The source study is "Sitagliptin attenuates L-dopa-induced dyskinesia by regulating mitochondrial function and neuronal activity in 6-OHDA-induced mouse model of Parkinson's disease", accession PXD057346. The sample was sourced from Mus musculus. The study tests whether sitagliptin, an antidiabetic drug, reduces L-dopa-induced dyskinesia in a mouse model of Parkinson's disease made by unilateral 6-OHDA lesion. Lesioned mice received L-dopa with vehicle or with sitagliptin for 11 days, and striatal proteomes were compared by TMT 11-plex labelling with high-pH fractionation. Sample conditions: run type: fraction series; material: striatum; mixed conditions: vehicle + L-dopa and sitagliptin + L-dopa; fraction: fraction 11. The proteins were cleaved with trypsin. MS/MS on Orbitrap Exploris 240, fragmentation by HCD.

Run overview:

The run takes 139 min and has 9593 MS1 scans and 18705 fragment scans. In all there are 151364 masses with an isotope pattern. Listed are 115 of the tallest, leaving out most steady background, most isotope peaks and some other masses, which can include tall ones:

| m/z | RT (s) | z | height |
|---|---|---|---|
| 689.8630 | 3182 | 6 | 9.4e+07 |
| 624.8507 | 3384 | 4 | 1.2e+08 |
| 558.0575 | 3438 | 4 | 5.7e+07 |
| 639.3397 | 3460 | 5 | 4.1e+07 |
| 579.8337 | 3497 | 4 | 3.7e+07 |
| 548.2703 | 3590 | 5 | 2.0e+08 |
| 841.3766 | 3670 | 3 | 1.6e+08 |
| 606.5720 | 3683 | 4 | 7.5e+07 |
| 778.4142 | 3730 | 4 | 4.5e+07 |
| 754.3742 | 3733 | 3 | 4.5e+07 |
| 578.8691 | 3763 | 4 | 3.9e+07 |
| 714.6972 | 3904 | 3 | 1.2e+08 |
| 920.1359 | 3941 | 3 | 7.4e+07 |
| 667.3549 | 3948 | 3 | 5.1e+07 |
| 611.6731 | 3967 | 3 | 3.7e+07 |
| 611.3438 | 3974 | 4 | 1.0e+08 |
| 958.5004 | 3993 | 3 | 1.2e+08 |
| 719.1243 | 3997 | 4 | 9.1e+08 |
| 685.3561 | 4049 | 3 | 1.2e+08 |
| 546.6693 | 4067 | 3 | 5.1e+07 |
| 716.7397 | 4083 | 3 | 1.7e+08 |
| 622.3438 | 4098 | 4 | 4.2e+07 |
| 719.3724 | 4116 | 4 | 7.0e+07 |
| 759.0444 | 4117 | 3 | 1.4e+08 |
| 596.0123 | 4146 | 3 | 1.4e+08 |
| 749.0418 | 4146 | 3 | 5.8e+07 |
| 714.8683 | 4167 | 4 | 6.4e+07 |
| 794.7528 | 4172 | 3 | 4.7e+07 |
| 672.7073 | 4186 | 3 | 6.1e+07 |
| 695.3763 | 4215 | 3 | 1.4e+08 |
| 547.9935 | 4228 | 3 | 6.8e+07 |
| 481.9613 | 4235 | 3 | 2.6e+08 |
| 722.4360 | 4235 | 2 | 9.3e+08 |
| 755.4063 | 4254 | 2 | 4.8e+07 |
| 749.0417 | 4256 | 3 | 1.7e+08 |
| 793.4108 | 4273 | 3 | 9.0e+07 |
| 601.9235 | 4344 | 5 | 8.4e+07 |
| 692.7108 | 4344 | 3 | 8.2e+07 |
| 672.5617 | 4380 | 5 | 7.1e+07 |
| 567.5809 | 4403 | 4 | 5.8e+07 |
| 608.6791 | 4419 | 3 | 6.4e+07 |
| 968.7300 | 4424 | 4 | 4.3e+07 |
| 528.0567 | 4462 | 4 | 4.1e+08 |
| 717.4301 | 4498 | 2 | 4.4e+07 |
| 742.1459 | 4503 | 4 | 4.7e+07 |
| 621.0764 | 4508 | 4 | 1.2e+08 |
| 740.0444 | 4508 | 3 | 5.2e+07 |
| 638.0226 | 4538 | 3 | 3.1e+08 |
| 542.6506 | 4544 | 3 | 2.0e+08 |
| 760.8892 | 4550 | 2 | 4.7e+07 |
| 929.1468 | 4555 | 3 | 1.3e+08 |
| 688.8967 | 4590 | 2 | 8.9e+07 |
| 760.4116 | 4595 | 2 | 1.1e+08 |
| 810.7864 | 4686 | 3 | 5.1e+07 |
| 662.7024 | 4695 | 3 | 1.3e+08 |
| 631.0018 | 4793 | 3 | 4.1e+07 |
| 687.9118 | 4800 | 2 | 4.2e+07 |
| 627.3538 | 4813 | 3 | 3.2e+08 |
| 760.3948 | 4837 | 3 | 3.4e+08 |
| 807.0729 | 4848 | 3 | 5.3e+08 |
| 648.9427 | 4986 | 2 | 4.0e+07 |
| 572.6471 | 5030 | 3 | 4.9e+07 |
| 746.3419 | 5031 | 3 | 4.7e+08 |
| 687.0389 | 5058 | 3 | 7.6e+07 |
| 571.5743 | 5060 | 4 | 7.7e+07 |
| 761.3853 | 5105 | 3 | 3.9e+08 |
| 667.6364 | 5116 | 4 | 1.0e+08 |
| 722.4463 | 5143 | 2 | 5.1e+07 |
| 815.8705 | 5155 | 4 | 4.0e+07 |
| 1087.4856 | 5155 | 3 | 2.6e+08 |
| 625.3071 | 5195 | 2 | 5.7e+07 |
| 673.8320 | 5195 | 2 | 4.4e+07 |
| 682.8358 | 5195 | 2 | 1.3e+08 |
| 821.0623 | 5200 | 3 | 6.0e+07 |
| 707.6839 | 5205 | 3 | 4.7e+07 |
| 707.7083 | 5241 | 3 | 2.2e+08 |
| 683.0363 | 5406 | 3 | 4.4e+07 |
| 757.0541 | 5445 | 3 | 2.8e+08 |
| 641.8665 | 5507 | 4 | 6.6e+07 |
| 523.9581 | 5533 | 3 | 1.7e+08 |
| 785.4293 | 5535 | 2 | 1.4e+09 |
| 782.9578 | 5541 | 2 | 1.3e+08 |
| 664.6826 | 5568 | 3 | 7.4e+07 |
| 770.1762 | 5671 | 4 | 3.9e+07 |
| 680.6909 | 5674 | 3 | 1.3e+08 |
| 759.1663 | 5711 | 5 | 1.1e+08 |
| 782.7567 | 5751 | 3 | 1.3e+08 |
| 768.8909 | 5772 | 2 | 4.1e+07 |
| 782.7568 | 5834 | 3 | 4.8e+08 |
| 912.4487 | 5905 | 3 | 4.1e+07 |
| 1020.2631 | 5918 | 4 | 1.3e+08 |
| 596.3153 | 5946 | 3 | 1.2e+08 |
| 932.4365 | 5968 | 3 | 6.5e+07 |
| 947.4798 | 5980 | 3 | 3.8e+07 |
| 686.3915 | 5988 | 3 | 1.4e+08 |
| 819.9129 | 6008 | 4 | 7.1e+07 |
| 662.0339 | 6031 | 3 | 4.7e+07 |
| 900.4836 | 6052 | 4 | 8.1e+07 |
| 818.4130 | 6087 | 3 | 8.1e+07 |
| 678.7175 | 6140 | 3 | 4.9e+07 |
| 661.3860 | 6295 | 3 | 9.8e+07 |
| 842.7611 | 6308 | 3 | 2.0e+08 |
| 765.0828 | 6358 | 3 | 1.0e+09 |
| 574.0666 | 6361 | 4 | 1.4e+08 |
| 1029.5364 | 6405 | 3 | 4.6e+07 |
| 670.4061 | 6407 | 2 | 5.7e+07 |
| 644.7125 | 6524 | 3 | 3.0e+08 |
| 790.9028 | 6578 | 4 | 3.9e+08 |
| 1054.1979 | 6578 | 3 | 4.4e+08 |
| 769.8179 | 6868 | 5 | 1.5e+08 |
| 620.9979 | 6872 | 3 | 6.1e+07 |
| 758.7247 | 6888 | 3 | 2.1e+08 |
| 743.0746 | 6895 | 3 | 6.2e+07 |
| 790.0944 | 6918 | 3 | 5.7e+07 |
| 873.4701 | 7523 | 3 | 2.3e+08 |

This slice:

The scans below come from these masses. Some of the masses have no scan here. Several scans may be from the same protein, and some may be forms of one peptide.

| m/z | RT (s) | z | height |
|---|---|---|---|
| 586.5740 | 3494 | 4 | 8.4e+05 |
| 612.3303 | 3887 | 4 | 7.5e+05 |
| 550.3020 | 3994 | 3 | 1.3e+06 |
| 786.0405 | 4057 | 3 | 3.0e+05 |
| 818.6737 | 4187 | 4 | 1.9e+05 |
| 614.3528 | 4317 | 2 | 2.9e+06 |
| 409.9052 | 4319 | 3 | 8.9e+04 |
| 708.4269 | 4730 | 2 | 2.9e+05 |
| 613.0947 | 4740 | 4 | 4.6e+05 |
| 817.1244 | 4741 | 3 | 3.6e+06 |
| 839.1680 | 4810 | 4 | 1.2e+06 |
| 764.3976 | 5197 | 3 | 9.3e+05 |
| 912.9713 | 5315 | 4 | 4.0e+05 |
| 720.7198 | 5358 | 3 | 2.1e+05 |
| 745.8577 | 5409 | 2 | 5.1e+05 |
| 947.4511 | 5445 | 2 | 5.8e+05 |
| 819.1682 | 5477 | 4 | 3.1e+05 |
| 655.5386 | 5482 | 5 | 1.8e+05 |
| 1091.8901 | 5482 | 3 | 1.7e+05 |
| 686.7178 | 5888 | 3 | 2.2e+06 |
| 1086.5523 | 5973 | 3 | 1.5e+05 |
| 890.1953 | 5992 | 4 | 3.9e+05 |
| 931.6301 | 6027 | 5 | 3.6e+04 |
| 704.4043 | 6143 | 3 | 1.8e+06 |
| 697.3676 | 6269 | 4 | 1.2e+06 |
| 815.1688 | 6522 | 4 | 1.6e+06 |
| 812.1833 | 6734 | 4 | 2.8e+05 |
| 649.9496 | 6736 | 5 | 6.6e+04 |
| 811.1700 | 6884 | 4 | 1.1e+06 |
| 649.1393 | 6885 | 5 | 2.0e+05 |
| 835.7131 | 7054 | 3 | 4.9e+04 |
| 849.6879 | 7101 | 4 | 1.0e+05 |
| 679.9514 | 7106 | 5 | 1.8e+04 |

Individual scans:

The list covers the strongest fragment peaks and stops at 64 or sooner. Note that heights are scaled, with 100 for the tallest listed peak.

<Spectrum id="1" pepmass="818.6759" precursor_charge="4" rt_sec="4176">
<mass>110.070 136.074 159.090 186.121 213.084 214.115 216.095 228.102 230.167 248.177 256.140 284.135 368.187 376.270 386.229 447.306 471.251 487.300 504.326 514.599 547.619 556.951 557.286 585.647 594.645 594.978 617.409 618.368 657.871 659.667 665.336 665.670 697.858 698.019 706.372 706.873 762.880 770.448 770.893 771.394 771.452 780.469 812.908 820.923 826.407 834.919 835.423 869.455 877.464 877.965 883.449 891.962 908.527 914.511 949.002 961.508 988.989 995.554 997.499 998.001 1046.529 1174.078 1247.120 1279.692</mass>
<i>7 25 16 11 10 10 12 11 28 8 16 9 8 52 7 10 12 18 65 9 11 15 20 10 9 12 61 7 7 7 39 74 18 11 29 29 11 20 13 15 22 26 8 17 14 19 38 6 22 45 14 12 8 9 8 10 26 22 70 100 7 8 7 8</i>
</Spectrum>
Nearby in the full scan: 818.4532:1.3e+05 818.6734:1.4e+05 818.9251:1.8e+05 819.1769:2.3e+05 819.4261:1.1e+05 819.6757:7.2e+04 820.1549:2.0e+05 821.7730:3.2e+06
Candidates:
1. [+229.1629]-INSRAPNRASDEQIPDPWSQYLQK[+229.1629] 90%
What each peak is: Imm-Y at 136.074 | Imm-W at 159.090 | int. PD at 213.084 | int. SQ at 216.095 | tag ion at 230.167 | int. PW-CO at 256.140 | int. PW at 284.135 | y1 at 376.270 | b5++ at 386.229 | b11+++ at 471.251 | y2-NH3 at 487.300 | y2 at 504.326 | b13+++ at 556.951 | b13+++ isotope at 557.286 | b14+++ at 594.645 | b14+++ isotope at 594.978 | y3 at 617.409 | b16+++ at 665.336 | b16+++ isotope at 665.670 | b11-NH3++ at 697.858 | b11++ at 706.372 | b11++ isotope at 706.873 | b12++ at 770.893 | b12++ isotope at 771.394 | b5 at 771.452 | y4 at 780.469 | b13-NH3++ at 826.407 | b13++ at 834.919 | b13++ isotope at 835.423 | y5 at 908.527 | b16-NH3++ at 988.989 | y6 at 995.554 | b16++ at 997.499 | b16++ isotope at 998.001 | b10-NH3 at 1279.692

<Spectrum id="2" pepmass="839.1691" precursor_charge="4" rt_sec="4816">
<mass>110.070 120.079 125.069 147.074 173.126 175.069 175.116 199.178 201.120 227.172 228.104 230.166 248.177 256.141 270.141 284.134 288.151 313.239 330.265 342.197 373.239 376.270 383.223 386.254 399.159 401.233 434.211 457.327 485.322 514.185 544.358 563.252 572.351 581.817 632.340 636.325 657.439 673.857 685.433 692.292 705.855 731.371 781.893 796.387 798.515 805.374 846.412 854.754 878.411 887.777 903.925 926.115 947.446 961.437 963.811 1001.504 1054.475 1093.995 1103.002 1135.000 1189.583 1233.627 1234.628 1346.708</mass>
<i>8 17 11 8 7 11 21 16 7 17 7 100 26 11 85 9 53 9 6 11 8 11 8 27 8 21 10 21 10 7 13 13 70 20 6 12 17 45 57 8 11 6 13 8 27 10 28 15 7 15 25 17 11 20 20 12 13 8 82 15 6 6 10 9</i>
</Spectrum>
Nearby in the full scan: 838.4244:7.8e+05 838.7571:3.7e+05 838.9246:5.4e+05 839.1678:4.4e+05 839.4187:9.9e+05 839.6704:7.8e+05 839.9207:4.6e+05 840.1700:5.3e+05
Candidates:
1. SSILLDVK[+229.1629]PWDDETDM[+15.9949]TK[+229.1629]LEEC[+57.0215]VR 99%
What each peak is: a2 at 147.074 | b2 at 175.069 | y1 at 175.116 | tag ion at 230.166 | b3-H2O at 270.141 | b3 at 288.151 | int. LLD at 342.197 | a4 at 373.239 | b4-H2O at 383.223 | int. PWD at 399.159 | b4 at 401.233 | y3 at 434.211 | int. PWDD at 514.185 | y4 at 563.252 | int. DVK[+229.1629] at 572.351 | y7++ at 581.817 | y8++ at 632.340 | y9-CH4SO++ at 673.857 | int. LDVK[+229.1629] at 685.433 | y5 at 692.292 | y9++ at 705.855 | y6 at 805.374 | y12-CH4SO++ at 846.412 | y12++ at 878.411 | y19+++ at 947.446 | y16-CH4SO++ at 1103.002 | y16++ at 1135.000 | y9-CH4SO at 1346.708

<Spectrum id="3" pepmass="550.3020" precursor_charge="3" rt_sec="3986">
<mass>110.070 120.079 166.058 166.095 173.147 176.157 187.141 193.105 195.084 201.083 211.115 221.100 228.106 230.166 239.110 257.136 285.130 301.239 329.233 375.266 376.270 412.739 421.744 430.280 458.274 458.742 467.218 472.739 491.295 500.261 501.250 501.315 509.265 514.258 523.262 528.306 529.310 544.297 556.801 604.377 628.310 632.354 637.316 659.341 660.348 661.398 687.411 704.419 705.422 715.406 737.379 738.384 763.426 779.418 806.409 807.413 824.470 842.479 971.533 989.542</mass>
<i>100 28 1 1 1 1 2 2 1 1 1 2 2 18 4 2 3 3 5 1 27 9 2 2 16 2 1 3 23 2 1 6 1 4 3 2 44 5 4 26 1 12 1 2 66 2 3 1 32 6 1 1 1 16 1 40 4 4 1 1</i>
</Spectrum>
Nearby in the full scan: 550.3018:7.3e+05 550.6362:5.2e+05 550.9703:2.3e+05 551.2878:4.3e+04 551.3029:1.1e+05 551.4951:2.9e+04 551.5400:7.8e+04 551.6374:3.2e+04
Candidates:
1. [+229.1629]-VEAMFHTLDK[+229.1629] 99%
What each peak is: Imm-H at 110.070 | Imm-F at 120.079 | int. EA at 201.083 | int. HT-CO at 211.115 | int. HT-H2O at 221.100 | tag ion at 230.166 | int. HT at 239.110 | int. FH-CO at 257.136 | int. FH at 285.130 | a1 at 301.239 | b1 at 329.233 | y1 at 376.270 | y5-H2O++ at 412.739 | y5++ at 421.744 | a2 at 430.280 | b2 at 458.274 | int. HTLD at 467.218 | b6++ at 472.739 | y2 at 491.295 | a3 at 501.315 | b7-H2O++ at 514.258 | b7++ at 523.262 | b3 at 529.310 | p-H2O+++ at 544.297 | y3 at 604.377 | b9-H2O++ at 628.310 | a4 at 632.354 | b9++ at 637.316 | b4 at 660.348 | y4-H2O at 687.411 | y4 at 705.422 | a5 at 779.418 | b5 at 807.413 | y5-H2O at 824.470 | y5 at 842.479 | y6-H2O at 971.533 | y6 at 989.542

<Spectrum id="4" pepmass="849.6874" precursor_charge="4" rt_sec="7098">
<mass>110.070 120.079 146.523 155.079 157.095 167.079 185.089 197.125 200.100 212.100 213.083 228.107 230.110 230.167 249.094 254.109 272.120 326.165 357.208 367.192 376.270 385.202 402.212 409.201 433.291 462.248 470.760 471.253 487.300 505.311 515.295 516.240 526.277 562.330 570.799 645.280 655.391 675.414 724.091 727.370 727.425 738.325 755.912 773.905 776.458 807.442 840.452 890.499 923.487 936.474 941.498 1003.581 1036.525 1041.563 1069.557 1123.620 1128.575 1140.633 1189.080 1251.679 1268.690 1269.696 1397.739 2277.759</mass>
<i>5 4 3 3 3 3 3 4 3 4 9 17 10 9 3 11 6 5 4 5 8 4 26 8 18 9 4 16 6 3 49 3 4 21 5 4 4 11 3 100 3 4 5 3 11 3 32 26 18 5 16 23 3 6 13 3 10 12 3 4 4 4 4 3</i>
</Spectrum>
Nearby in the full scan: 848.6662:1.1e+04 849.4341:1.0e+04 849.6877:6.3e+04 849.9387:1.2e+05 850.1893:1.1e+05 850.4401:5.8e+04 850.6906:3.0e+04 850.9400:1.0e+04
Candidates:
1. [+229.1629]-GDIPDLTQAPSSLMETLEQHLNTLEGK[+229.1629] 99%
What each peak is: Imm-H at 110.070 | int. PS-CO at 157.095 | int. PS-H2O at 167.079 | int. PS at 185.089 | int. QA at 200.100 | int. TQ-H2O at 212.100 | int. PD at 213.083 | int. TQ at 230.110 | tag ion at 230.167 | int. PSS-H2O at 254.109 | int. PSS at 272.120 | int. DIP at 326.165 | y1 at 376.270 | int. PSSL at 385.202 | b2 at 402.212 | y2 at 433.291 | a3 at 487.300 | b3 at 515.295 | int. PSSLM at 516.240 | y3 at 562.330 | int. PSSLME at 645.280 | y4 at 675.414 | b5 at 727.370 | y11++ at 755.912 | y5 at 776.458 | b6 at 840.452 | y6 at 890.499 | b7-H2O at 923.487 | y14++ at 936.474 | b7 at 941.498 | y7 at 1003.581 | y16++ at 1036.525 | a8 at 1041.563 | b8 at 1069.557 | y8-NH3 at 1123.620 | y18++ at 1128.575 | y8 at 1140.633 | y9-NH3 at 1251.679 | y9 at 1268.690 | y9 isotope at 1269.696 | y10 at 1397.739

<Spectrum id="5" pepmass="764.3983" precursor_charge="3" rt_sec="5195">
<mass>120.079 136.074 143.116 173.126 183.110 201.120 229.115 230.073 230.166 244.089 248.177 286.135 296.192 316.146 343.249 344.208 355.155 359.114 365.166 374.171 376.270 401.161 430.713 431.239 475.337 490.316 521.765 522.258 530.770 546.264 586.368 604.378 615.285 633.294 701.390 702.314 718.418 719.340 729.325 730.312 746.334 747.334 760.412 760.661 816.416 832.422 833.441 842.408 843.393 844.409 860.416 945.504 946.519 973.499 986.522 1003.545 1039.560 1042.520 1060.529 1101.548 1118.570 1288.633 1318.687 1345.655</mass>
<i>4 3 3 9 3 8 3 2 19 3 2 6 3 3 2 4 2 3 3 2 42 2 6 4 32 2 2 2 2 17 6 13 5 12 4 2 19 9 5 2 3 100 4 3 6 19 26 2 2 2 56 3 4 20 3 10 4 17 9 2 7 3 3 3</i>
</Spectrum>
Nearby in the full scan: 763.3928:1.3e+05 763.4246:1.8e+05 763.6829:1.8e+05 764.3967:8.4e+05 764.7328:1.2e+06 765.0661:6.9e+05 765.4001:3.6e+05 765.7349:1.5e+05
Candidates:
1. [+229.1629]-NSDSNLLSLDGLDNEVK[+229.1629] 99%
What each peak is: int. LS-CO at 173.126 | int. LS-H2O at 183.110 | int. LS at 201.120 | int. LD at 229.115 | int. DN at 230.073 | tag ion at 230.166 | int. NE at 244.089 | int. LDG at 286.135 | int. SLD at 316.146 | b1 at 344.208 | int. DNE at 359.114 | y1 at 376.270 | int. DGLD at 401.161 | b2 at 431.239 | y2 at 475.337 | b3 at 546.264 | y3-H2O at 586.368 | y3 at 604.378 | b4-H2O at 615.285 | b4 at 633.294 | y4-NH3 at 701.390 | y4 at 718.418 | a5 at 719.340 | b5-H2O at 729.325 | b5-NH3 at 730.312 | b5 at 747.334 | y5-NH3 at 816.416 | a6 at 832.422 | y5 at 833.441 | b6-H2O at 842.408 | b6-NH3 at 843.393 | b6 at 860.416 | a7 at 945.504 | y6 at 946.519 | b7 at 973.499 | y7-NH3 at 986.522 | y7 at 1003.545 | b8-H2O at 1042.520 | b8 at 1060.529 | y8-NH3 at 1101.548 | y8 at 1118.570 | b10 at 1288.633 | y10 at 1318.687 | b11 at 1345.655

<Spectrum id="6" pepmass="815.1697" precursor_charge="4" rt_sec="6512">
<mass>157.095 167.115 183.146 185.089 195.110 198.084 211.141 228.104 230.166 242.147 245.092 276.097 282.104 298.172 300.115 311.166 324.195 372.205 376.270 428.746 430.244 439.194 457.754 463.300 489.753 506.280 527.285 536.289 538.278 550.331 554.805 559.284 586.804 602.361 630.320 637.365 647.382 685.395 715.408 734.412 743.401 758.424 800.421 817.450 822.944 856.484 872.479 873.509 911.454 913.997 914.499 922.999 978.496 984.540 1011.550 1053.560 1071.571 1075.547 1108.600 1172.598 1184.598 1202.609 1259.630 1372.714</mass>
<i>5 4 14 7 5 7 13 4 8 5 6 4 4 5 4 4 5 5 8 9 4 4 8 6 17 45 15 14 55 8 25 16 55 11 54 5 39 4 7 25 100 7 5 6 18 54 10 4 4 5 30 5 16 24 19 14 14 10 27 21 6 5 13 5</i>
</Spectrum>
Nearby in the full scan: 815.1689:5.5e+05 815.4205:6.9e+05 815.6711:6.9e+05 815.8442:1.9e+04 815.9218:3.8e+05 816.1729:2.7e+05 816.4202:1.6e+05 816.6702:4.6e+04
Candidates:
1. [+229.1629]-EAEALLQSMGLTTDSPIVPPPM[+15.9949]SPSSK[+229.1629] 99%
What each peak is: int. SP-CO at 157.095 | int. PP-CO at 167.115 | int. PI-CO at 183.146 | int. SP at 185.089 | int. PP at 195.110 | int. PI at 211.141 | tag ion at 230.166 | int. LQ at 242.147 | int. PM[+15.9949] at 245.092 | int. SMG at 276.097 | int. DSP-H2O at 282.104 | int. SPI at 298.172 | int. DSP at 300.115 | y4++ at 324.195 | y1 at 376.270 | b2 at 430.244 | int. PPPM[+15.9949] at 439.194 | y7-CH4SO++ at 457.754 | y2 at 463.300 | y7++ at 489.753 | y8-CH4SO++ at 506.280 | y8++ at 538.278 | y3 at 550.331 | y9-CH4SO++ at 554.805 | b3 at 559.284 | y9++ at 586.804 | b4 at 630.320 | y4 at 647.382 | a5 at 715.408 | y5 at 734.412 | b5 at 743.401 | y6-CH4SO at 817.450 | b6 at 856.484 | y7-CH4SO at 914.499 | y7 at 978.496 | b7 at 984.540 | y8-CH4SO at 1011.550 | b8-H2O at 1053.560 | b8 at 1071.571 | y8 at 1075.547 | y9-CH4SO at 1108.600 | y9 at 1172.598 | b9-H2O at 1184.598 | b9 at 1202.609 | b10 at 1259.630 | b11 at 1372.714

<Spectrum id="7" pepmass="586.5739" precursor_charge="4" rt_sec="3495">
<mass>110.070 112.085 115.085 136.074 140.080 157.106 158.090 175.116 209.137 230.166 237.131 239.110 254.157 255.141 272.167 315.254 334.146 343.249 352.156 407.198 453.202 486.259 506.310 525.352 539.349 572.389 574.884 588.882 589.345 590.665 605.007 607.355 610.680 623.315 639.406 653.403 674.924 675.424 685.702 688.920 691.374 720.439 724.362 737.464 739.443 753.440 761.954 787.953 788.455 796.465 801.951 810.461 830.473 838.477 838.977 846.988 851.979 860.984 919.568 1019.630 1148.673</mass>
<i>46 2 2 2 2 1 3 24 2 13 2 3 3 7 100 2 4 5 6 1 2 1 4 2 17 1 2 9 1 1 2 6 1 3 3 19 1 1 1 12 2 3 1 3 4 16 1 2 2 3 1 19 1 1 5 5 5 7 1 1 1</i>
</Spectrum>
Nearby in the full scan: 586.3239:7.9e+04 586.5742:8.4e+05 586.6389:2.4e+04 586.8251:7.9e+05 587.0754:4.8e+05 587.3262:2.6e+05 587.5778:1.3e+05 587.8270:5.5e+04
Candidates:
1. [+229.1629]-LYTLK[+229.1629]VEAENTHVDPR 99%
What each peak is: Imm-H at 110.070 | Imm-R-NH3 at 112.085 | Imm-Y at 136.074 | y1-H2O at 157.106 | y1-NH3 at 158.090 | y1 at 175.116 | int. HV-CO at 209.137 | tag ion at 230.166 | int. HV at 237.131 | int. TH at 239.110 | y2-H2O at 254.157 | y2-NH3 at 255.141 | y2 at 272.167 | a1 at 315.254 | b1 at 343.249 | int. HVD at 352.156 | int. THVD at 453.202 | y4 at 486.259 | b2 at 506.310 | b5++ at 539.349 | int. TLK[+229.1629] at 572.389 | b6++ at 588.882 | b3-H2O at 589.345 | b3 at 607.355 | y5 at 623.315 | b7++ at 653.403 | b8++ at 688.920 | b14+++ at 691.374 | b4 at 720.439 | y6 at 724.362 | b9++ at 753.440 | b10-NH3++ at 801.951 | b10++ at 810.461 | b11-H2O++ at 851.979 | b11++ at 860.984

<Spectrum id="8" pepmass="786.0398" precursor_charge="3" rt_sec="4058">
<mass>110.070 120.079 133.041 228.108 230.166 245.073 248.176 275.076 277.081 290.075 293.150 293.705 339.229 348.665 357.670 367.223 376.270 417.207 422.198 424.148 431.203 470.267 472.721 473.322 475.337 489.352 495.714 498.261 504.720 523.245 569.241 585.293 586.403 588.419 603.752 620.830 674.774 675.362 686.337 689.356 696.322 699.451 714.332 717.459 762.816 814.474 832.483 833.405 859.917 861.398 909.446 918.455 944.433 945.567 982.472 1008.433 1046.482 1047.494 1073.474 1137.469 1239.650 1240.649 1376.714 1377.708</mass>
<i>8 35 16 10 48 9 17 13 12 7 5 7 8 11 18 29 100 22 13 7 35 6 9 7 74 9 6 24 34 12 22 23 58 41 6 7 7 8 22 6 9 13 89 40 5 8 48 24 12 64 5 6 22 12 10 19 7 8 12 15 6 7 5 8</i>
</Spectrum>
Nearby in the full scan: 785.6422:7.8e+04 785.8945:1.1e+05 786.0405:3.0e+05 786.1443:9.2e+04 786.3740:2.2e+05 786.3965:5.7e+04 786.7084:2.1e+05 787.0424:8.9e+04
Candidates:
1. [+229.1629]-HMSEFM[+15.9949]EC[+57.0215]NLDELVK[+229.1629] 99%
What each peak is: Imm-H at 110.070 | Imm-F at 120.079 | Imm-C(cam) at 133.041 | tag ion at 230.166 | int. DE at 245.073 | int. C[+57.0215]N at 275.076 | int. M[+15.9949]E at 277.081 | int. EC[+57.0215] at 290.075 | b3++ at 293.150 | a1 at 339.229 | b4-H2O++ at 348.665 | b4++ at 357.670 | b1 at 367.223 | y1 at 376.270 | b5-H2O++ at 422.198 | int. EFM[+15.9949] at 424.148 | b5++ at 431.203 | a2 at 470.267 | y2 at 475.337 | b6-H2O++ at 495.714 | b2 at 498.261 | b6++ at 504.720 | b7++ at 569.241 | b3 at 585.293 | y3 at 588.419 | a4 at 686.337 | b4-H2O at 696.322 | y4-H2O at 699.451 | b4 at 714.332 | y4 at 717.459 | b10++ at 762.816 | y5-H2O at 814.474 | y5 at 832.483 | a5 at 833.405 | b5 at 861.398 | b6-CH4SO at 944.433 | y6 at 945.567 | b6 at 1008.433 | b7-CH4SO at 1073.474 | b7 at 1137.469

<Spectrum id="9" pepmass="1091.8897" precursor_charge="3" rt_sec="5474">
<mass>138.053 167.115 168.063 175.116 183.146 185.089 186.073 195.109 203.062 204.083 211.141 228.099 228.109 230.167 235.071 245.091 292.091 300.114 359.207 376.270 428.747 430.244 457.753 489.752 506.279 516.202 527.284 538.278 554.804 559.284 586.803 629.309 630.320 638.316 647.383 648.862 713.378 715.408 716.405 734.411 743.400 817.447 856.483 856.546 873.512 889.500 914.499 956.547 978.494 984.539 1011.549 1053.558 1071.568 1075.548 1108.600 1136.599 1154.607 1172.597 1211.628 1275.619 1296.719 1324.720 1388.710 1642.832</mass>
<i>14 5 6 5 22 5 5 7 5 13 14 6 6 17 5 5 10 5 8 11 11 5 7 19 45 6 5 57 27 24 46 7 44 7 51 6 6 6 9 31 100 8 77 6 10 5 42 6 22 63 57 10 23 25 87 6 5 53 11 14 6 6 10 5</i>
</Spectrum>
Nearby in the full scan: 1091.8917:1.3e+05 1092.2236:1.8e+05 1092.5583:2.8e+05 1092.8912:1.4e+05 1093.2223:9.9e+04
Relative to scan 6, the neutral mass is about 16.00 Da heavier. Recurring here: scan 6's y4, y5, y7, y7++, y8, y8++, y9 and y9++. Moved by the same mass: scan 6's b10 to 1275.619, b11 to 1388.710.
Candidates:
1. [+229.1629]-EAEALLQSM[+15.9949]GLTTDSPIVPPPM[+15.9949]SPSSK[+229.1629] 99%
What each peak is: int. PP-CO at 167.115 | int. PI-CO at 183.146 | int. SP at 185.089 | int. PP at 195.109 | int. DS at 203.062 | int. PI at 211.141 | tag ion at 230.167 | int. SM[+15.9949] at 235.071 | int. PM[+15.9949] at 245.091 | int. SM[+15.9949]G at 292.091 | int. DSP at 300.114 | b1 at 359.207 | y1 at 376.270 | b2 at 430.244 | y7-CH4SO++ at 457.753 | y7++ at 489.752 | y8-CH4SO++ at 506.279 | int. PM[+15.9949]SPS at 516.202 | y8++ at 538.278 | y9-CH4SO++ at 554.804 | b3 at 559.284 | y9++ at 586.803 | b4 at 630.320 | y4 at 647.383 | a5 at 715.408 | y5-H2O at 716.405 | y5 at 734.411 | b5 at 743.400 | y6-CH4SO at 817.447 | b6 at 856.483 | y7-CH4SO at 914.499 | a7 at 956.547 | y7 at 978.494 | b7 at 984.539 | y8-CH4SO at 1011.549 | b8-H2O at 1053.558 | b8 at 1071.568 | y8 at 1075.548 | y9-CH4SO at 1108.600 | b9-CH4SO at 1154.607 | y9 at 1172.597 | b10-CH4SO at 1211.628 | b10 at 1275.619 | b11 at 1388.710

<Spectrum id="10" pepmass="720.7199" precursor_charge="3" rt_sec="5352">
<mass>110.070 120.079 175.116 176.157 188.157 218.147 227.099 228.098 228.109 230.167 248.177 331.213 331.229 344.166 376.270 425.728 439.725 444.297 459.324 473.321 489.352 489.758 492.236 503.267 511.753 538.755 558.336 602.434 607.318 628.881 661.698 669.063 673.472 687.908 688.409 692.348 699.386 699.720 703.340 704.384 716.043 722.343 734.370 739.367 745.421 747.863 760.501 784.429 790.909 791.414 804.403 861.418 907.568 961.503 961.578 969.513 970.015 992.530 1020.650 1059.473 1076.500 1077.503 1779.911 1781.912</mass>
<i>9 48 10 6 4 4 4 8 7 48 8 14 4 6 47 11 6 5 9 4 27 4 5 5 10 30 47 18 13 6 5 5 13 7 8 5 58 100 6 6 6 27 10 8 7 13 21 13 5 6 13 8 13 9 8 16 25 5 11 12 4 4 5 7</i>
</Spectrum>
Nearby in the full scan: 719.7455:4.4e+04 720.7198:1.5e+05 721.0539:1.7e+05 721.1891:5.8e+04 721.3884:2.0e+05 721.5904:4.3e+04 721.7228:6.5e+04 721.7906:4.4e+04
Candidates:
1. [+229.1629]-TFEDRM[+15.9949]DLFSALIK[+229.1629] 99%
What each peak is: Imm-F at 120.079 | tag ion at 230.167 | b1 at 331.213 | y1 at 376.270 | b5++ at 439.725 | y2 at 489.352 | y3 at 602.434 | b3 at 607.318 | y4 at 673.472 | p-CH4SO+++ at 699.386 | p-CH4SO+++ isotope at 699.720 | b4 at 722.343 | y5 at 760.501 | b5-NH3 at 861.418 | y6 at 907.568 | y7 at 1020.650 | b7-CH4SO at 1076.500 | b7-CH4SO isotope at 1077.503

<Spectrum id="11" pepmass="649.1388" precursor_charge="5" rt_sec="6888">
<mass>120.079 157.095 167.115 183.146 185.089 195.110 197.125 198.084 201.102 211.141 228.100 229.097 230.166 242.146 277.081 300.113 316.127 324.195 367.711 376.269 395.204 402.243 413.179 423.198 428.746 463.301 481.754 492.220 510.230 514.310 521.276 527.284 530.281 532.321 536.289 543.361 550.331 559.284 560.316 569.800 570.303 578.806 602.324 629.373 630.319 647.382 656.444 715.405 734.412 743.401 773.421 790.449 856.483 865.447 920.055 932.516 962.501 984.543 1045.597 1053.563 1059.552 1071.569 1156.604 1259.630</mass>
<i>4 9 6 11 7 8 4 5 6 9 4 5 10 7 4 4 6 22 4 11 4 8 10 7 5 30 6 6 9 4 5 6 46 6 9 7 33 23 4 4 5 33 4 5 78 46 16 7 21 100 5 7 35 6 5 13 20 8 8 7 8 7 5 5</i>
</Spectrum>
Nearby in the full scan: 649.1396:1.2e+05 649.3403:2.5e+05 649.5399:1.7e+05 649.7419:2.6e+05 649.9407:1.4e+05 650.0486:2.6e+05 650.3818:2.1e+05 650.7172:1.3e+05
Relative to scan 6, this peptide measures about 15.99 Da lighter. Shared peaks include scan 6's b8, b10, y1, y2, y3, y4, y4++ and y5. Moved by the same mass, divided by the ion's charge: that scan's y7 to 962.501, y7++ to 481.754, y8 to 1059.552, y8++ to 530.281, y9 to 1156.604.
Candidates:
1. [+229.1629]-EAEALLQSMGLTTDSPIVPPPMSPSSK[+229.1629] 99%
What each peak is: int. SP-CO at 157.095 | int. PP-CO at 167.115 | int. PI-CO at 183.146 | int. SP at 185.089 | int. PP at 195.110 | int. VP at 197.125 | int. PM-CO at 201.102 | int. PI at 211.141 | int. PM at 229.097 | tag ion at 230.166 | int. LQ at 242.146 | int. DSP at 300.113 | int. PMS at 316.127 | y4++ at 324.195 | y5++ at 367.711 | y1 at 376.269 | int. PPMS at 413.179 | int. PPPM at 423.198 | y2 at 463.301 | y7++ at 481.754 | int. PPPMS at 510.230 | y8-H2O++ at 521.276 | y8++ at 530.281 | y3-H2O at 532.321 | y3 at 550.331 | b3 at 559.284 | y9-H2O++ at 569.800 | y9-H2O++ isotope at 570.303 | y9++ at 578.806 | a4 at 602.324 | y4-H2O at 629.373 | b4 at 630.319 | y4 at 647.382 | a5 at 715.405 | y5 at 734.412 | b5 at 743.401 | b6 at 856.483 | y6 at 865.447 | y7 at 962.501 | b7 at 984.543 | b8-H2O at 1053.563 | y8 at 1059.552 | b8 at 1071.569 | y9 at 1156.604 | b10 at 1259.630

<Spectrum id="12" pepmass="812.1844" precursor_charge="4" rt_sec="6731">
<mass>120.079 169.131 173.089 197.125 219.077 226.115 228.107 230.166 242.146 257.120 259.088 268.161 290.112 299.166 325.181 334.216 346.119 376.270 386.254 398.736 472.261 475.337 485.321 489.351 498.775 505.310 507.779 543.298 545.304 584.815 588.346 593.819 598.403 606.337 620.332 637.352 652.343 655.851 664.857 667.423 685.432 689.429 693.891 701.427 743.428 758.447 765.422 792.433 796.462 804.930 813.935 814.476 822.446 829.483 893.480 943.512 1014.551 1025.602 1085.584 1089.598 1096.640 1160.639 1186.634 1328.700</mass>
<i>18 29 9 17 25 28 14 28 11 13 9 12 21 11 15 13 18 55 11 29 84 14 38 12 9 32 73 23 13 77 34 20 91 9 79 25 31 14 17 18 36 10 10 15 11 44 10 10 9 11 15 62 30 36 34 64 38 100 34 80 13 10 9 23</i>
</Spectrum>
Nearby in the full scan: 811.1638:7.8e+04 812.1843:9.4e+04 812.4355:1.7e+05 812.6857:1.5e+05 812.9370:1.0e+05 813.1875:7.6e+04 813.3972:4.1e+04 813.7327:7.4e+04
Candidates:
1. [+229.1629]-GVVISEEAATAAIQGAVAM[+15.9949]AAPVAGLM[+15.9949]EK[+229.1629] 99%
What each peak is: tag ion at 230.166 | int. AVA at 242.146 | int. QGA at 257.120 | int. APV at 268.161 | int. AM[+15.9949]A at 290.112 | int. IQG at 299.166 | int. PVAG at 325.181 | int. SEE at 346.119 | y1 at 376.270 | b2 at 386.254 | b3 at 485.321 | y2 at 505.310 | y8++ at 545.304 | y3-CH4SO at 588.346 | b4 at 598.403 | y3 at 652.343 | b5-H2O at 667.423 | b5 at 685.432 | y4-CH4SO at 701.427 | y5-CH4SO at 758.447 | y4 at 765.422 | b6-H2O at 796.462 | b6 at 814.476 | y5 at 822.446 | y6-CH4SO at 829.483 | y6 at 893.480 | b7 at 943.512 | b8 at 1014.551 | y8-CH4SO at 1025.602 | b9 at 1085.584 | y8 at 1089.598 | y9-CH4SO at 1096.640 | y9 at 1160.639 | b10 at 1186.634 | b12 at 1328.700

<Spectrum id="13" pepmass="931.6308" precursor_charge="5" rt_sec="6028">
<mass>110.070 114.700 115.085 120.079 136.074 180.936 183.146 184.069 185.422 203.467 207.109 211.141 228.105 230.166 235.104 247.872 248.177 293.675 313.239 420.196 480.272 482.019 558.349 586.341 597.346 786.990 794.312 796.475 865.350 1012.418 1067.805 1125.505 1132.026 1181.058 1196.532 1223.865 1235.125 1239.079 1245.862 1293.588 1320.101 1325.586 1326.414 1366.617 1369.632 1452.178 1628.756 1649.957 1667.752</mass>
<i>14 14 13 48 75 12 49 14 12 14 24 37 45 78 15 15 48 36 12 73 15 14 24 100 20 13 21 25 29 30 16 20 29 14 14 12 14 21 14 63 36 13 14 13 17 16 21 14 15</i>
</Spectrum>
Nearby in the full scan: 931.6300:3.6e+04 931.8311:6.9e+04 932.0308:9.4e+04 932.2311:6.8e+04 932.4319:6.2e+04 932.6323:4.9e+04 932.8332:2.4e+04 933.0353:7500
Candidates:
1. [+229.1629]-NNK[+229.1629]PLYSFEDNSDYVYDVMWSPTHPALFAC[+57.0215]VDGMGR 60%
2. something unlisted 40%
What each peak is: Imm-H at 110.070 | Imm-F at 120.079 | Imm-Y at 136.074 | tag ion at 230.166 | y4 at 420.196 | b6-NH3++ at 586.341 | y7 at 794.312 | y8 at 865.350 | y9 at 1012.418 | y10 at 1125.505 | y11 at 1196.532 | y12 at 1293.588 | y15 at 1628.756

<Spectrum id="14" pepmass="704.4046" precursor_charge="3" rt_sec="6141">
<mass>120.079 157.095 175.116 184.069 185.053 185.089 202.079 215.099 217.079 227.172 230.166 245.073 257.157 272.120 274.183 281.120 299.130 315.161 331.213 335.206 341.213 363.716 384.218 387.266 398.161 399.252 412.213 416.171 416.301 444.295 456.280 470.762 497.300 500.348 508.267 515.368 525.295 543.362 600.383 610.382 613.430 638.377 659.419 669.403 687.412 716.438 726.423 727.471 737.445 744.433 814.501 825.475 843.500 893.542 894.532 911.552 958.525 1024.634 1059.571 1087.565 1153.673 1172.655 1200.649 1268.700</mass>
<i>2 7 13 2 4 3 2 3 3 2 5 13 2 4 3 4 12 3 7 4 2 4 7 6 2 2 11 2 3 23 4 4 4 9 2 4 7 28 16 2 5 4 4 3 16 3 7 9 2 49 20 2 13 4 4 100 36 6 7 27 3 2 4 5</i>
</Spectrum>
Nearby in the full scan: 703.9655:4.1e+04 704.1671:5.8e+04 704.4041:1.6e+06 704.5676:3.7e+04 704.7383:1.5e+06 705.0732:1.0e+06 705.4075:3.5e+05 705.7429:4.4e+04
Candidates:
1. [+229.1629]-TLVGSGVDELPSNILLVR 99%
What each peak is: int. VG at 157.095 | y1 at 175.116 | int. SN-H2O at 184.069 | int. PS at 185.089 | int. SN at 202.079 | int. VD at 215.099 | int. DE-CO at 217.079 | int. IL at 227.172 | tag ion at 230.166 | int. DE at 245.073 | y2-NH3 at 257.157 | int. GVD at 272.120 | y2 at 274.183 | int. PSN-H2O at 281.120 | int. PSN at 299.130 | int. SNI at 315.161 | b1 at 331.213 | int. NIL at 341.213 | y3 at 387.266 | int. LPSN at 412.213 | a2 at 416.301 | b2 at 444.295 | y8++ at 456.280 | y4 at 500.348 | a3 at 515.368 | int. PSNIL at 525.295 | b3 at 543.362 | b4 at 600.383 | y5 at 613.430 | int. PSNILL at 638.377 | a5 at 659.419 | b5-H2O at 669.403 | b5 at 687.412 | a6 at 716.438 | b6-H2O at 726.423 | y6 at 727.471 | b6 at 744.433 | y7 at 814.501 | b7 at 843.500 | y8-H2O at 893.542 | y8-NH3 at 894.532 | y8 at 911.552 | b8 at 958.525 | y9 at 1024.634 | a9 at 1059.571 | b9 at 1087.565 | y10 at 1153.673 | a10 at 1172.655 | b10 at 1200.649 | y11 at 1268.700

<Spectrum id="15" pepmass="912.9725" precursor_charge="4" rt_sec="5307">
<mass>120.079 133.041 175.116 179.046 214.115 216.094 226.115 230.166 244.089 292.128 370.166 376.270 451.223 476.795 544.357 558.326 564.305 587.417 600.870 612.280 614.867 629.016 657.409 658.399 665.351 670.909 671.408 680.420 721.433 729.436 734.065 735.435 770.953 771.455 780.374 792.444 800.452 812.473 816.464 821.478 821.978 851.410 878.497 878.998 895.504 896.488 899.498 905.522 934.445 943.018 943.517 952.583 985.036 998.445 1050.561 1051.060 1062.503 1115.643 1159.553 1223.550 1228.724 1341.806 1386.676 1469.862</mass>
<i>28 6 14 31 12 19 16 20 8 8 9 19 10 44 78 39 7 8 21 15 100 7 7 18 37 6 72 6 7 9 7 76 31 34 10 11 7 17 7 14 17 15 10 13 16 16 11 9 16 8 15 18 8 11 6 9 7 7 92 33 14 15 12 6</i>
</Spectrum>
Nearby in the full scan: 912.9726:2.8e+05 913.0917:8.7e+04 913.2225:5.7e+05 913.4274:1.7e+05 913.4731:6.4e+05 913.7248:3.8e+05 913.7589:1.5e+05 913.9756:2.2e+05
Candidates:
1. [+229.1629]-K[+229.1629]HLDYLIQATNETNVNIPQM[+15.9949]ADTLFER 99%
What each peak is: Imm-F at 120.079 | y1 at 175.116 | int. NV at 214.115 | int. TN at 216.094 | y3++ at 226.115 | tag ion at 230.166 | int. NE at 244.089 | y3 at 451.223 | b4++ at 476.795 | b5++ at 558.326 | y4 at 564.305 | b1 at 587.417 | y10++ at 612.280 | b6++ at 614.867 | b12+++ at 629.016 | y5 at 665.351 | b7++ at 671.408 | b8++ at 735.435 | b9++ at 770.953 | b9++ isotope at 771.455 | y6 at 780.374 | b10-H2O++ at 812.473 | b10++ at 821.478 | b10++ isotope at 821.978 | y7 at 851.410 | b11++ at 878.497 | b11++ isotope at 878.998 | y8-CH4SO at 934.445 | b12++ at 943.018 | b12++ isotope at 943.517 | b4 at 952.583 | b13-NH3++ at 985.036 | y8 at 998.445 | b14++ at 1050.561 | b14++ isotope at 1051.060 | y9-CH4SO at 1062.503 | b5 at 1115.643 | y10-CH4SO at 1159.553 | y10 at 1223.550 | b6 at 1228.724 | b7 at 1341.806 | y12-CH4SO at 1386.676 | b8 at 1469.862

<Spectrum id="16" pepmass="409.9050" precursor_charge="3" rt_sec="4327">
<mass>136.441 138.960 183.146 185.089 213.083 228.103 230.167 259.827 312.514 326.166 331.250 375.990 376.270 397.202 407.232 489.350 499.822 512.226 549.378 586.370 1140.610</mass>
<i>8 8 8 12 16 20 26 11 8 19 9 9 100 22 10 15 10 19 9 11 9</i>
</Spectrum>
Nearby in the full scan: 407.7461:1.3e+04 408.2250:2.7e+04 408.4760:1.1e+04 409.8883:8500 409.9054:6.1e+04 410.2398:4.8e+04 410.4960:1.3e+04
Candidates:
1. DPLADLNIK[+229.1629] 99%
What each peak is: a2 at 185.089 | b2 at 213.083 | tag ion at 230.167 | b3 at 326.166 | y1 at 376.270 | b4 at 397.202 | y2 at 489.350 | b5 at 512.226 | y3-NH3 at 586.370

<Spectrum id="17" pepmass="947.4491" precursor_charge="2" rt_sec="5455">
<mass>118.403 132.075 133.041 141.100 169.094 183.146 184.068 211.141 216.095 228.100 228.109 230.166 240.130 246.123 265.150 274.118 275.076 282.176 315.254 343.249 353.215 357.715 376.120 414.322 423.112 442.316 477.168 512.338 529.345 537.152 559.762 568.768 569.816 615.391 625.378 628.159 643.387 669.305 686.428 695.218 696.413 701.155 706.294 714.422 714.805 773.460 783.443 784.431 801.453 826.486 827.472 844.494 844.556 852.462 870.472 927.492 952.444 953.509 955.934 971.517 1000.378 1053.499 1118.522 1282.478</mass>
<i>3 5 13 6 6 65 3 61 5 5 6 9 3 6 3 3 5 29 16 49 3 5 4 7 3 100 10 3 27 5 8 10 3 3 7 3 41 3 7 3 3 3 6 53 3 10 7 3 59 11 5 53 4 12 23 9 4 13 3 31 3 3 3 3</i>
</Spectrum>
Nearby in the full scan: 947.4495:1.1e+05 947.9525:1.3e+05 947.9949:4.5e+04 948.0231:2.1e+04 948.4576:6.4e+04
Candidates: none found

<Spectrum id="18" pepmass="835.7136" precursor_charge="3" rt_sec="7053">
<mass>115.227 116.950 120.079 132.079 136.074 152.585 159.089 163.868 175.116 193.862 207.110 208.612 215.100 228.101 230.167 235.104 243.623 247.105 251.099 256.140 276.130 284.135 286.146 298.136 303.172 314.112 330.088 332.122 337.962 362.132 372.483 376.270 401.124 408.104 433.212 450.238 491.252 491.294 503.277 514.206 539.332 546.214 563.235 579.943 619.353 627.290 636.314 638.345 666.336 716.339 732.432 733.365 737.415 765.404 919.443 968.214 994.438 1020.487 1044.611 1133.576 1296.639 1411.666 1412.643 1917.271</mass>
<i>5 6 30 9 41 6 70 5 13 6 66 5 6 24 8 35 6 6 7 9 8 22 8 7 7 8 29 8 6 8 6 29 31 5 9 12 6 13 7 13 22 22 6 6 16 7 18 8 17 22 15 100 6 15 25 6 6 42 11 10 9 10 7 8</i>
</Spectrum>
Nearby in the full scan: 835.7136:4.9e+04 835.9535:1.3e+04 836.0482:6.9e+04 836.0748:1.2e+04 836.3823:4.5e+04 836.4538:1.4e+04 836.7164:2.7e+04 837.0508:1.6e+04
Candidates: unassigned

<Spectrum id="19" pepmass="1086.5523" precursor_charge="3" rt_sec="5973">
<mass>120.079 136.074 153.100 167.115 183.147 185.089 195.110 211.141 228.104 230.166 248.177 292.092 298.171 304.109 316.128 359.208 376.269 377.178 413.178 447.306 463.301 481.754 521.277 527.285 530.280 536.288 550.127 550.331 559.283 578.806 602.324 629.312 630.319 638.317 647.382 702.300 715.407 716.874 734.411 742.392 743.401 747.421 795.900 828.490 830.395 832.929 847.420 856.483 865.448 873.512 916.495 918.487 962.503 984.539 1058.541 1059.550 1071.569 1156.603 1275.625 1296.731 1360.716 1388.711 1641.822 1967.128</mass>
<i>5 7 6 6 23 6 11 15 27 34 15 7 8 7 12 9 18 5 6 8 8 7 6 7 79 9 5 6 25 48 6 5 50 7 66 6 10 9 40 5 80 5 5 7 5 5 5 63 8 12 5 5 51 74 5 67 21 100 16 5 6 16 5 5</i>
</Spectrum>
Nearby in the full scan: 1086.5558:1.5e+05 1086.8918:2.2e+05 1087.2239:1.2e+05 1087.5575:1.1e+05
Same neutral mass as scan 6, in a different charge state, but 9 min earlier. A modification may sit on another residue here, which would move the fragments between the two sites. Shared peaks include scan 6's b6, b7, b8, y1, y2, y3, y4 and y5.
Candidates:
1. [+229.1629]-EAEALLQSM[+15.9949]GLTTDSPIVPPPMSPSSK[+229.1629] 90%
What each peak is: int. PP-CO at 167.115 | int. PI-CO at 183.147 | int. SP at 185.089 | int. PP at 195.110 | int. PI at 211.141 | tag ion at 230.166 | int. SM[+15.9949]G at 292.092 | int. SPI at 298.171 | int. TDS at 304.109 | int. PMS at 316.128 | b1 at 359.208 | y1 at 376.269 | int. PPMS at 413.178 | y2 at 463.301 | y7++ at 481.754 | y8-H2O++ at 521.277 | y8++ at 530.280 | y3 at 550.331 | b3 at 559.283 | y9++ at 578.806 | a4 at 602.324 | b4 at 630.319 | y4 at 647.382 | a5 at 715.407 | y5 at 734.411 | b5 at 743.401 | a6 at 828.490 | b6 at 856.483 | y6 at 865.448 | y7 at 962.503 | b7 at 984.539 | y8 at 1059.550 | b8 at 1071.569 | y9 at 1156.603 | b10 at 1275.625 | a11 at 1360.716 | b11 at 1388.711 | b14-CH4SO at 1641.822

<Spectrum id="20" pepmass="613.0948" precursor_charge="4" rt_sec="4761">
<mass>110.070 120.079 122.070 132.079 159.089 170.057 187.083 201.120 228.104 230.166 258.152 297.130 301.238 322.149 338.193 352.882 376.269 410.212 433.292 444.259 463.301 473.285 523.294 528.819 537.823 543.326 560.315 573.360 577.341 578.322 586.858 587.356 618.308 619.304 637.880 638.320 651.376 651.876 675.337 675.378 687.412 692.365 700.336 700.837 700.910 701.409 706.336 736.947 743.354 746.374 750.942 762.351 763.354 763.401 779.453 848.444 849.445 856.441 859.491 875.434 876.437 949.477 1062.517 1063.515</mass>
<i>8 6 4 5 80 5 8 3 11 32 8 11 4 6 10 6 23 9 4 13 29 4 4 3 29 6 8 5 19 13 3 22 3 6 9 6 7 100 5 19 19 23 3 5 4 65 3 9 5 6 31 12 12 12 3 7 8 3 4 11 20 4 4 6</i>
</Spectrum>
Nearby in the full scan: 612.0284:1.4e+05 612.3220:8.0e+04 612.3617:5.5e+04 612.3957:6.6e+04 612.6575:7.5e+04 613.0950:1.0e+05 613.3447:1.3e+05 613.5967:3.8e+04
Candidates:
1. [+229.1629]-VDVSSK[+229.1629]VEVVWADNSK[+229.1629] 99%
What each peak is: Imm-W at 159.089 | tag ion at 230.166 | a1 at 301.238 | y1 at 376.269 | b2 at 444.259 | y2 at 463.301 | b6-H2O++ at 528.819 | b6++ at 537.823 | b3 at 543.326 | y3-NH3 at 560.315 | y3 at 577.341 | y11+++ at 578.322 | b7++ at 587.356 | b8++ at 651.876 | y4-NH3 at 675.337 | y4 at 692.365 | b9++ at 701.409 | y5-NH3 at 746.374 | b10++ at 750.942 | y5 at 763.401 | y6 at 949.477

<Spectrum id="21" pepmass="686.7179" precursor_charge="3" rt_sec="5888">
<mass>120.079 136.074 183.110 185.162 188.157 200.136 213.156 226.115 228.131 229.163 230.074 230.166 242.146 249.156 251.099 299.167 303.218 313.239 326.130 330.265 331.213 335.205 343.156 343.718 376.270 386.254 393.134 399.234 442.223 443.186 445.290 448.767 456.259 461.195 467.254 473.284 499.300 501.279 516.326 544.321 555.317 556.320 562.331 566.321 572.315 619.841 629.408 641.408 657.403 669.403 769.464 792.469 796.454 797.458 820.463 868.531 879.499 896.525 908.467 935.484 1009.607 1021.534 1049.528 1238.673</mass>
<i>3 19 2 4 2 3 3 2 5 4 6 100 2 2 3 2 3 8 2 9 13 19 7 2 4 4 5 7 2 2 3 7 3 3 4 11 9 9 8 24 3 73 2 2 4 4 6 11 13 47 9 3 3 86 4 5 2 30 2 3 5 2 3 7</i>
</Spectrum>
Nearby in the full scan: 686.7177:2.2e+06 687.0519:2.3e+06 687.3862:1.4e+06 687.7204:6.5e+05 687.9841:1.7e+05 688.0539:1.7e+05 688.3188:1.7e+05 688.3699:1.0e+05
Candidates:
1. [+229.1629]-TPAGLQVLNDYLAD[-18.0106]K[+229.1629] 90%
What each peak is: Imm-Y at 136.074 | int. VL-CO at 185.162 | int. QV-CO at 200.136 | int. VL at 213.156 | int. PAG at 226.115 | int. QV at 228.131 | int. ND at 230.074 | tag ion at 230.166 | int. LQ at 242.146 | int. GLQ at 299.167 | a1 at 303.218 | b1 at 331.213 | int. LND at 343.156 | y1 at 376.270 | int. NDY at 393.134 | int. VLND at 442.223 | y2-NH3 at 456.259 | int. PAGLQ at 467.254 | y2 at 473.284 | b3 at 499.300 | y3 at 544.321 | b4 at 556.320 | int. PAGLQV at 566.321 | a5 at 641.408 | y4 at 657.403 | b5 at 669.403 | a6 at 769.464 | b6 at 797.458 | y5 at 820.463 | a7 at 868.531 | b7-NH3 at 879.499 | b7 at 896.525 | y6 at 935.484 | b8 at 1009.607 | y7 at 1049.528 | b10 at 1238.673

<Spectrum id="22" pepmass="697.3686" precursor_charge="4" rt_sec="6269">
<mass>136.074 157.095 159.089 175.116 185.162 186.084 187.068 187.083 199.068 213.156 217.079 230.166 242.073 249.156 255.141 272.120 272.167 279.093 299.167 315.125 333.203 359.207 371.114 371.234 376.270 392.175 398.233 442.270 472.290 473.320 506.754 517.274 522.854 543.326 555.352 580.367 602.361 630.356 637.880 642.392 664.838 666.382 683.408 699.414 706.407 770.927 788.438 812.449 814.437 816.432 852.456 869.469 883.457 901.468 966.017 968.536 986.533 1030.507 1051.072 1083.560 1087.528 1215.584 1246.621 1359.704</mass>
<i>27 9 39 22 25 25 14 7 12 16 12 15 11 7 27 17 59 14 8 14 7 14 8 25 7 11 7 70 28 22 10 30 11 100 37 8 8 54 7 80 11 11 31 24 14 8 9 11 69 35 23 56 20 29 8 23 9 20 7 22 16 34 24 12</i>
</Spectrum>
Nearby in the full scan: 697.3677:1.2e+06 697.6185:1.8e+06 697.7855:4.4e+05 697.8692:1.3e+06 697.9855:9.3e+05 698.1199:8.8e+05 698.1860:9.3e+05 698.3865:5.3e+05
Candidates:
1. [+229.1629]-EIAVGDSEGQIVIYDVGEQIAVPR 99%
What each peak is: Imm-Y at 136.074 | int. VG at 157.095 | y1 at 175.116 | int. IV-CO at 185.162 | int. GQ at 186.084 | int. EG at 187.068 | int. SE-H2O at 199.068 | int. IV at 213.156 | int. SE at 217.079 | tag ion at 230.166 | y2-NH3 at 255.141 | int. VGD at 272.120 | y2 at 272.167 | int. YD at 279.093 | int. GQI at 299.167 | int. EGQ at 315.125 | b1 at 359.207 | y3 at 371.234 | int. IYD at 392.175 | int. GQIV at 398.233 | y4 at 442.270 | b2 at 472.290 | b3 at 543.326 | y5 at 555.352 | b4 at 642.392 | y6-NH3 at 666.382 | y6 at 683.408 | b5 at 699.414 | y7 at 812.449 | b6 at 814.437 | y8 at 869.469 | b7-H2O at 883.457 | b7 at 901.468 | y9 at 968.536 | b8 at 1030.507 | y10 at 1083.560 | b9 at 1087.528 | b10 at 1215.584 | y11 at 1246.621 | y12 at 1359.704

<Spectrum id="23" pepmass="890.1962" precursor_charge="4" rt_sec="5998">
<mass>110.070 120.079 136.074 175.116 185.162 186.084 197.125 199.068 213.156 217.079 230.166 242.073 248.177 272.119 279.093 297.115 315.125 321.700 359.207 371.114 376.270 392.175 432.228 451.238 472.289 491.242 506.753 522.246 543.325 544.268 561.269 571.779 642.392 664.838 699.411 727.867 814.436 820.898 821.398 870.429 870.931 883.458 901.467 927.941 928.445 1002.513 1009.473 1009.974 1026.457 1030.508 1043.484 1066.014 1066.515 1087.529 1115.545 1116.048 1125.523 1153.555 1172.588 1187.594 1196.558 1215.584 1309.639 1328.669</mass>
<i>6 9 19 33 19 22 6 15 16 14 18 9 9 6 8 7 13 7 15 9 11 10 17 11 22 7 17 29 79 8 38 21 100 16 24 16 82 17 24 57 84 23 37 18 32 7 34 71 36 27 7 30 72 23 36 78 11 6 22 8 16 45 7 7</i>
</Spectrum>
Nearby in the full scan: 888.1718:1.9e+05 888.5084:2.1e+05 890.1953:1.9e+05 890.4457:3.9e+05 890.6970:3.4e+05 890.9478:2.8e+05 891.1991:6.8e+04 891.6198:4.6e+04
Relative to scan 22, this peptide measures about 771.31 Da heavier. Recurring here: that scan's b4, b5, b6, b7, b8, b9, b10 and y1. Moved by the same mass: that scan's y2 to 1043.484 (y8 here).
Candidates:
1. [+229.1629]-EIAVGDSEGQIVIYDVGEQIAVPRNDEWAR 99%
What each peak is: Imm-Y at 136.074 | y1 at 175.116 | int. IV-CO at 185.162 | int. GQ at 186.084 | int. VP at 197.125 | int. SE-H2O at 199.068 | int. IV at 213.156 | int. SE at 217.079 | tag ion at 230.166 | int. VGD at 272.119 | int. YD at 279.093 | int. EGQ-H2O at 297.115 | int. EGQ at 315.125 | b1 at 359.207 | int. IYD at 392.175 | y3 at 432.228 | b2 at 472.289 | int. VIYD at 491.242 | y8++ at 522.246 | b3 at 543.325 | y4 at 561.269 | y9++ at 571.779 | b4 at 642.392 | b5 at 699.411 | y12++ at 727.867 | b6 at 814.436 | y14++ at 820.898 | y14++ isotope at 821.398 | y15++ at 870.429 | y15++ isotope at 870.931 | b7-H2O at 883.458 | b7 at 901.467 | y16++ at 927.941 | y16++ isotope at 928.445 | a8 at 1002.513 | y17++ at 1009.473 | y17++ isotope at 1009.974 | y8-NH3 at 1026.457 | b8 at 1030.508 | y8 at 1043.484 | y18++ at 1066.014 | y18++ isotope at 1066.515 | b9 at 1087.529 | y19++ at 1115.545 | y19++ isotope at 1116.048 | y9-NH3 at 1125.523 | a10 at 1187.594 | y10-NH3 at 1196.558 | b10 at 1215.584 | y11-NH3 at 1309.639 | b11 at 1328.669

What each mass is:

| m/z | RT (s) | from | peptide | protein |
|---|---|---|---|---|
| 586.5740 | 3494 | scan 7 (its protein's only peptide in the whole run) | [+229.1629]-LYTLK[+229.1629]VEAENTHVDPR | Cdh10 (rests on one peptide) |
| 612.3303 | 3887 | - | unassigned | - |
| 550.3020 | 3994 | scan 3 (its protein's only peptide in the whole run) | [+229.1629]-VEAMFHTLDK[+229.1629] | Grm1 (rests on one peptide) |
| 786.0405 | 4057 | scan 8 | [+229.1629]-HMSEFM[+15.9949]EC[+57.0215]NLDELVK[+229.1629] | Psma1 |
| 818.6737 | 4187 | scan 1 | [+229.1629]-INSRAPNRASDEQIPDPWSQYLQK[+229.1629] | Trappc8 |
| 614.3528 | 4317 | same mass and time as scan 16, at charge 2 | DPLADLNIK[+229.1629] | Snap91 |
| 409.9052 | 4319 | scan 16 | DPLADLNIK[+229.1629] | Snap91 |
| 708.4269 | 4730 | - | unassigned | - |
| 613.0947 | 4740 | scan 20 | [+229.1629]-VDVSSK[+229.1629]VEVVWADNSK[+229.1629] | Ube2o |
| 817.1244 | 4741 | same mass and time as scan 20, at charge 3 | [+229.1629]-VDVSSK[+229.1629]VEVVWADNSK[+229.1629] | Ube2o |
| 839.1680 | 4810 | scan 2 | SSILLDVK[+229.1629]PWDDETDM[+15.9949]TK[+229.1629]LEEC[+57.0215]VR | Eef1b |
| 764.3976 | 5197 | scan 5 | [+229.1629]-NSDSNLLSLDGLDNEVK[+229.1629] | Trappc8 |
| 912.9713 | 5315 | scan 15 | [+229.1629]-K[+229.1629]HLDYLIQATNETNVNIPQM[+15.9949]ADTLFER | Snap91 |
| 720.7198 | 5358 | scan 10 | [+229.1629]-TFEDRM[+15.9949]DLFSALIK[+229.1629] | Ube2o |
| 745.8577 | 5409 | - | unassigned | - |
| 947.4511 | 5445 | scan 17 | unassigned | - |
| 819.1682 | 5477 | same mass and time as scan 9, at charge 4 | [+229.1629]-EAEALLQSM[+15.9949]GLTTDSPIVPPPM[+15.9949]SPSSK[+229.1629] | Dync1i2 |
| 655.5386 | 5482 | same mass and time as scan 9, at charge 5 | [+229.1629]-EAEALLQSM[+15.9949]GLTTDSPIVPPPM[+15.9949]SPSSK[+229.1629] | Dync1i2 |
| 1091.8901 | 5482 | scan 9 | [+229.1629]-EAEALLQSM[+15.9949]GLTTDSPIVPPPM[+15.9949]SPSSK[+229.1629] | Dync1i2 |
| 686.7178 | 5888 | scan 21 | [+229.1629]-TPAGLQVLNDYLAD[-18.0106]K[+229.1629] | Eef1b |
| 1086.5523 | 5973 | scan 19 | [+229.1629]-EAEALLQSM[+15.9949]GLTTDSPIVPPPMSPSSK[+229.1629] | Dync1i2 |
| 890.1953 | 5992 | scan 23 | [+229.1629]-EIAVGDSEGQIVIYDVGEQIAVPRNDEWAR | Dync1i2 |
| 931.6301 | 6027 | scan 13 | [+229.1629]-NNK[+229.1629]PLYSFEDNSDYVYDVMWSPTHPALFAC[+57.0215]VDGMGR (uncertain) | Dync1i2, if the peptide is right |
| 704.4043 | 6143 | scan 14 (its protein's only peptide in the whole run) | [+229.1629]-TLVGSGVDELPSNILLVR | Sh3rf1 (rests on one peptide) |
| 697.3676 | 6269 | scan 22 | [+229.1629]-EIAVGDSEGQIVIYDVGEQIAVPR | Dync1i2 |
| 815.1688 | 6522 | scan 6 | [+229.1629]-EAEALLQSMGLTTDSPIVPPPM[+15.9949]SPSSK[+229.1629] | Dync1i2 |
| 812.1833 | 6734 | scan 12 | [+229.1629]-GVVISEEAATAAIQGAVAM[+15.9949]AAPVAGLM[+15.9949]EK[+229.1629] | Ube2o |
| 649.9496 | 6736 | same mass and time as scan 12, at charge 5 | [+229.1629]-GVVISEEAATAAIQGAVAM[+15.9949]AAPVAGLM[+15.9949]EK[+229.1629] | Ube2o |
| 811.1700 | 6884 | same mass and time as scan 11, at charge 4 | [+229.1629]-EAEALLQSMGLTTDSPIVPPPMSPSSK[+229.1629] | Dync1i2 |
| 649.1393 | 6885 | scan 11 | [+229.1629]-EAEALLQSMGLTTDSPIVPPPMSPSSK[+229.1629] | Dync1i2 |
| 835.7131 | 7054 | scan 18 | unassigned | - |
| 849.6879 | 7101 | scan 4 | [+229.1629]-GDIPDLTQAPSSLMETLEQHLNTLEGK[+229.1629] | Snap91 |
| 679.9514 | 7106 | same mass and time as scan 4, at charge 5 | [+229.1629]-GDIPDLTQAPSSLMETLEQHLNTLEGK[+229.1629] | Snap91 |

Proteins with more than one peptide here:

- Scans 1 and 5: 2 peptides of Trafficking protein particle complex 8 (Trappc8, A0A286YCX6). These scans cover residues 228-251 and 272-288 of its 1437 residues.
- Scans 2 and 21: 2 peptides of Elongation factor 1-beta (Eef1b, O70251). These scans cover residues 8-22 and 140-163 of its 225 residues.
- Scans 4, 15 and 16: 3 peptides of Clathrin coat assembly protein AP180 (Snap91, Q61548). These scans cover residues 40-66, 262-288 and 890-898 of its 901 residues.
- Scans 6, 9, 11, 19, 22 and 23: 3 peptides of Cytoplasmic dynein 1 intermediate chain 2 (Dync1i2, O88487). These scans cover residues 59-85 and 558-587 of its 612 residues. Scan 13 may belong here too.
- Scans 10, 12 and 20: 3 peptides of (E3-independent) E2 ubiquitin-conjugating enzyme UBE2O (Ube2o, Q6ZPJ3). These scans cover residues 679-694, 770-798 and 974-987 of its 1288 residues.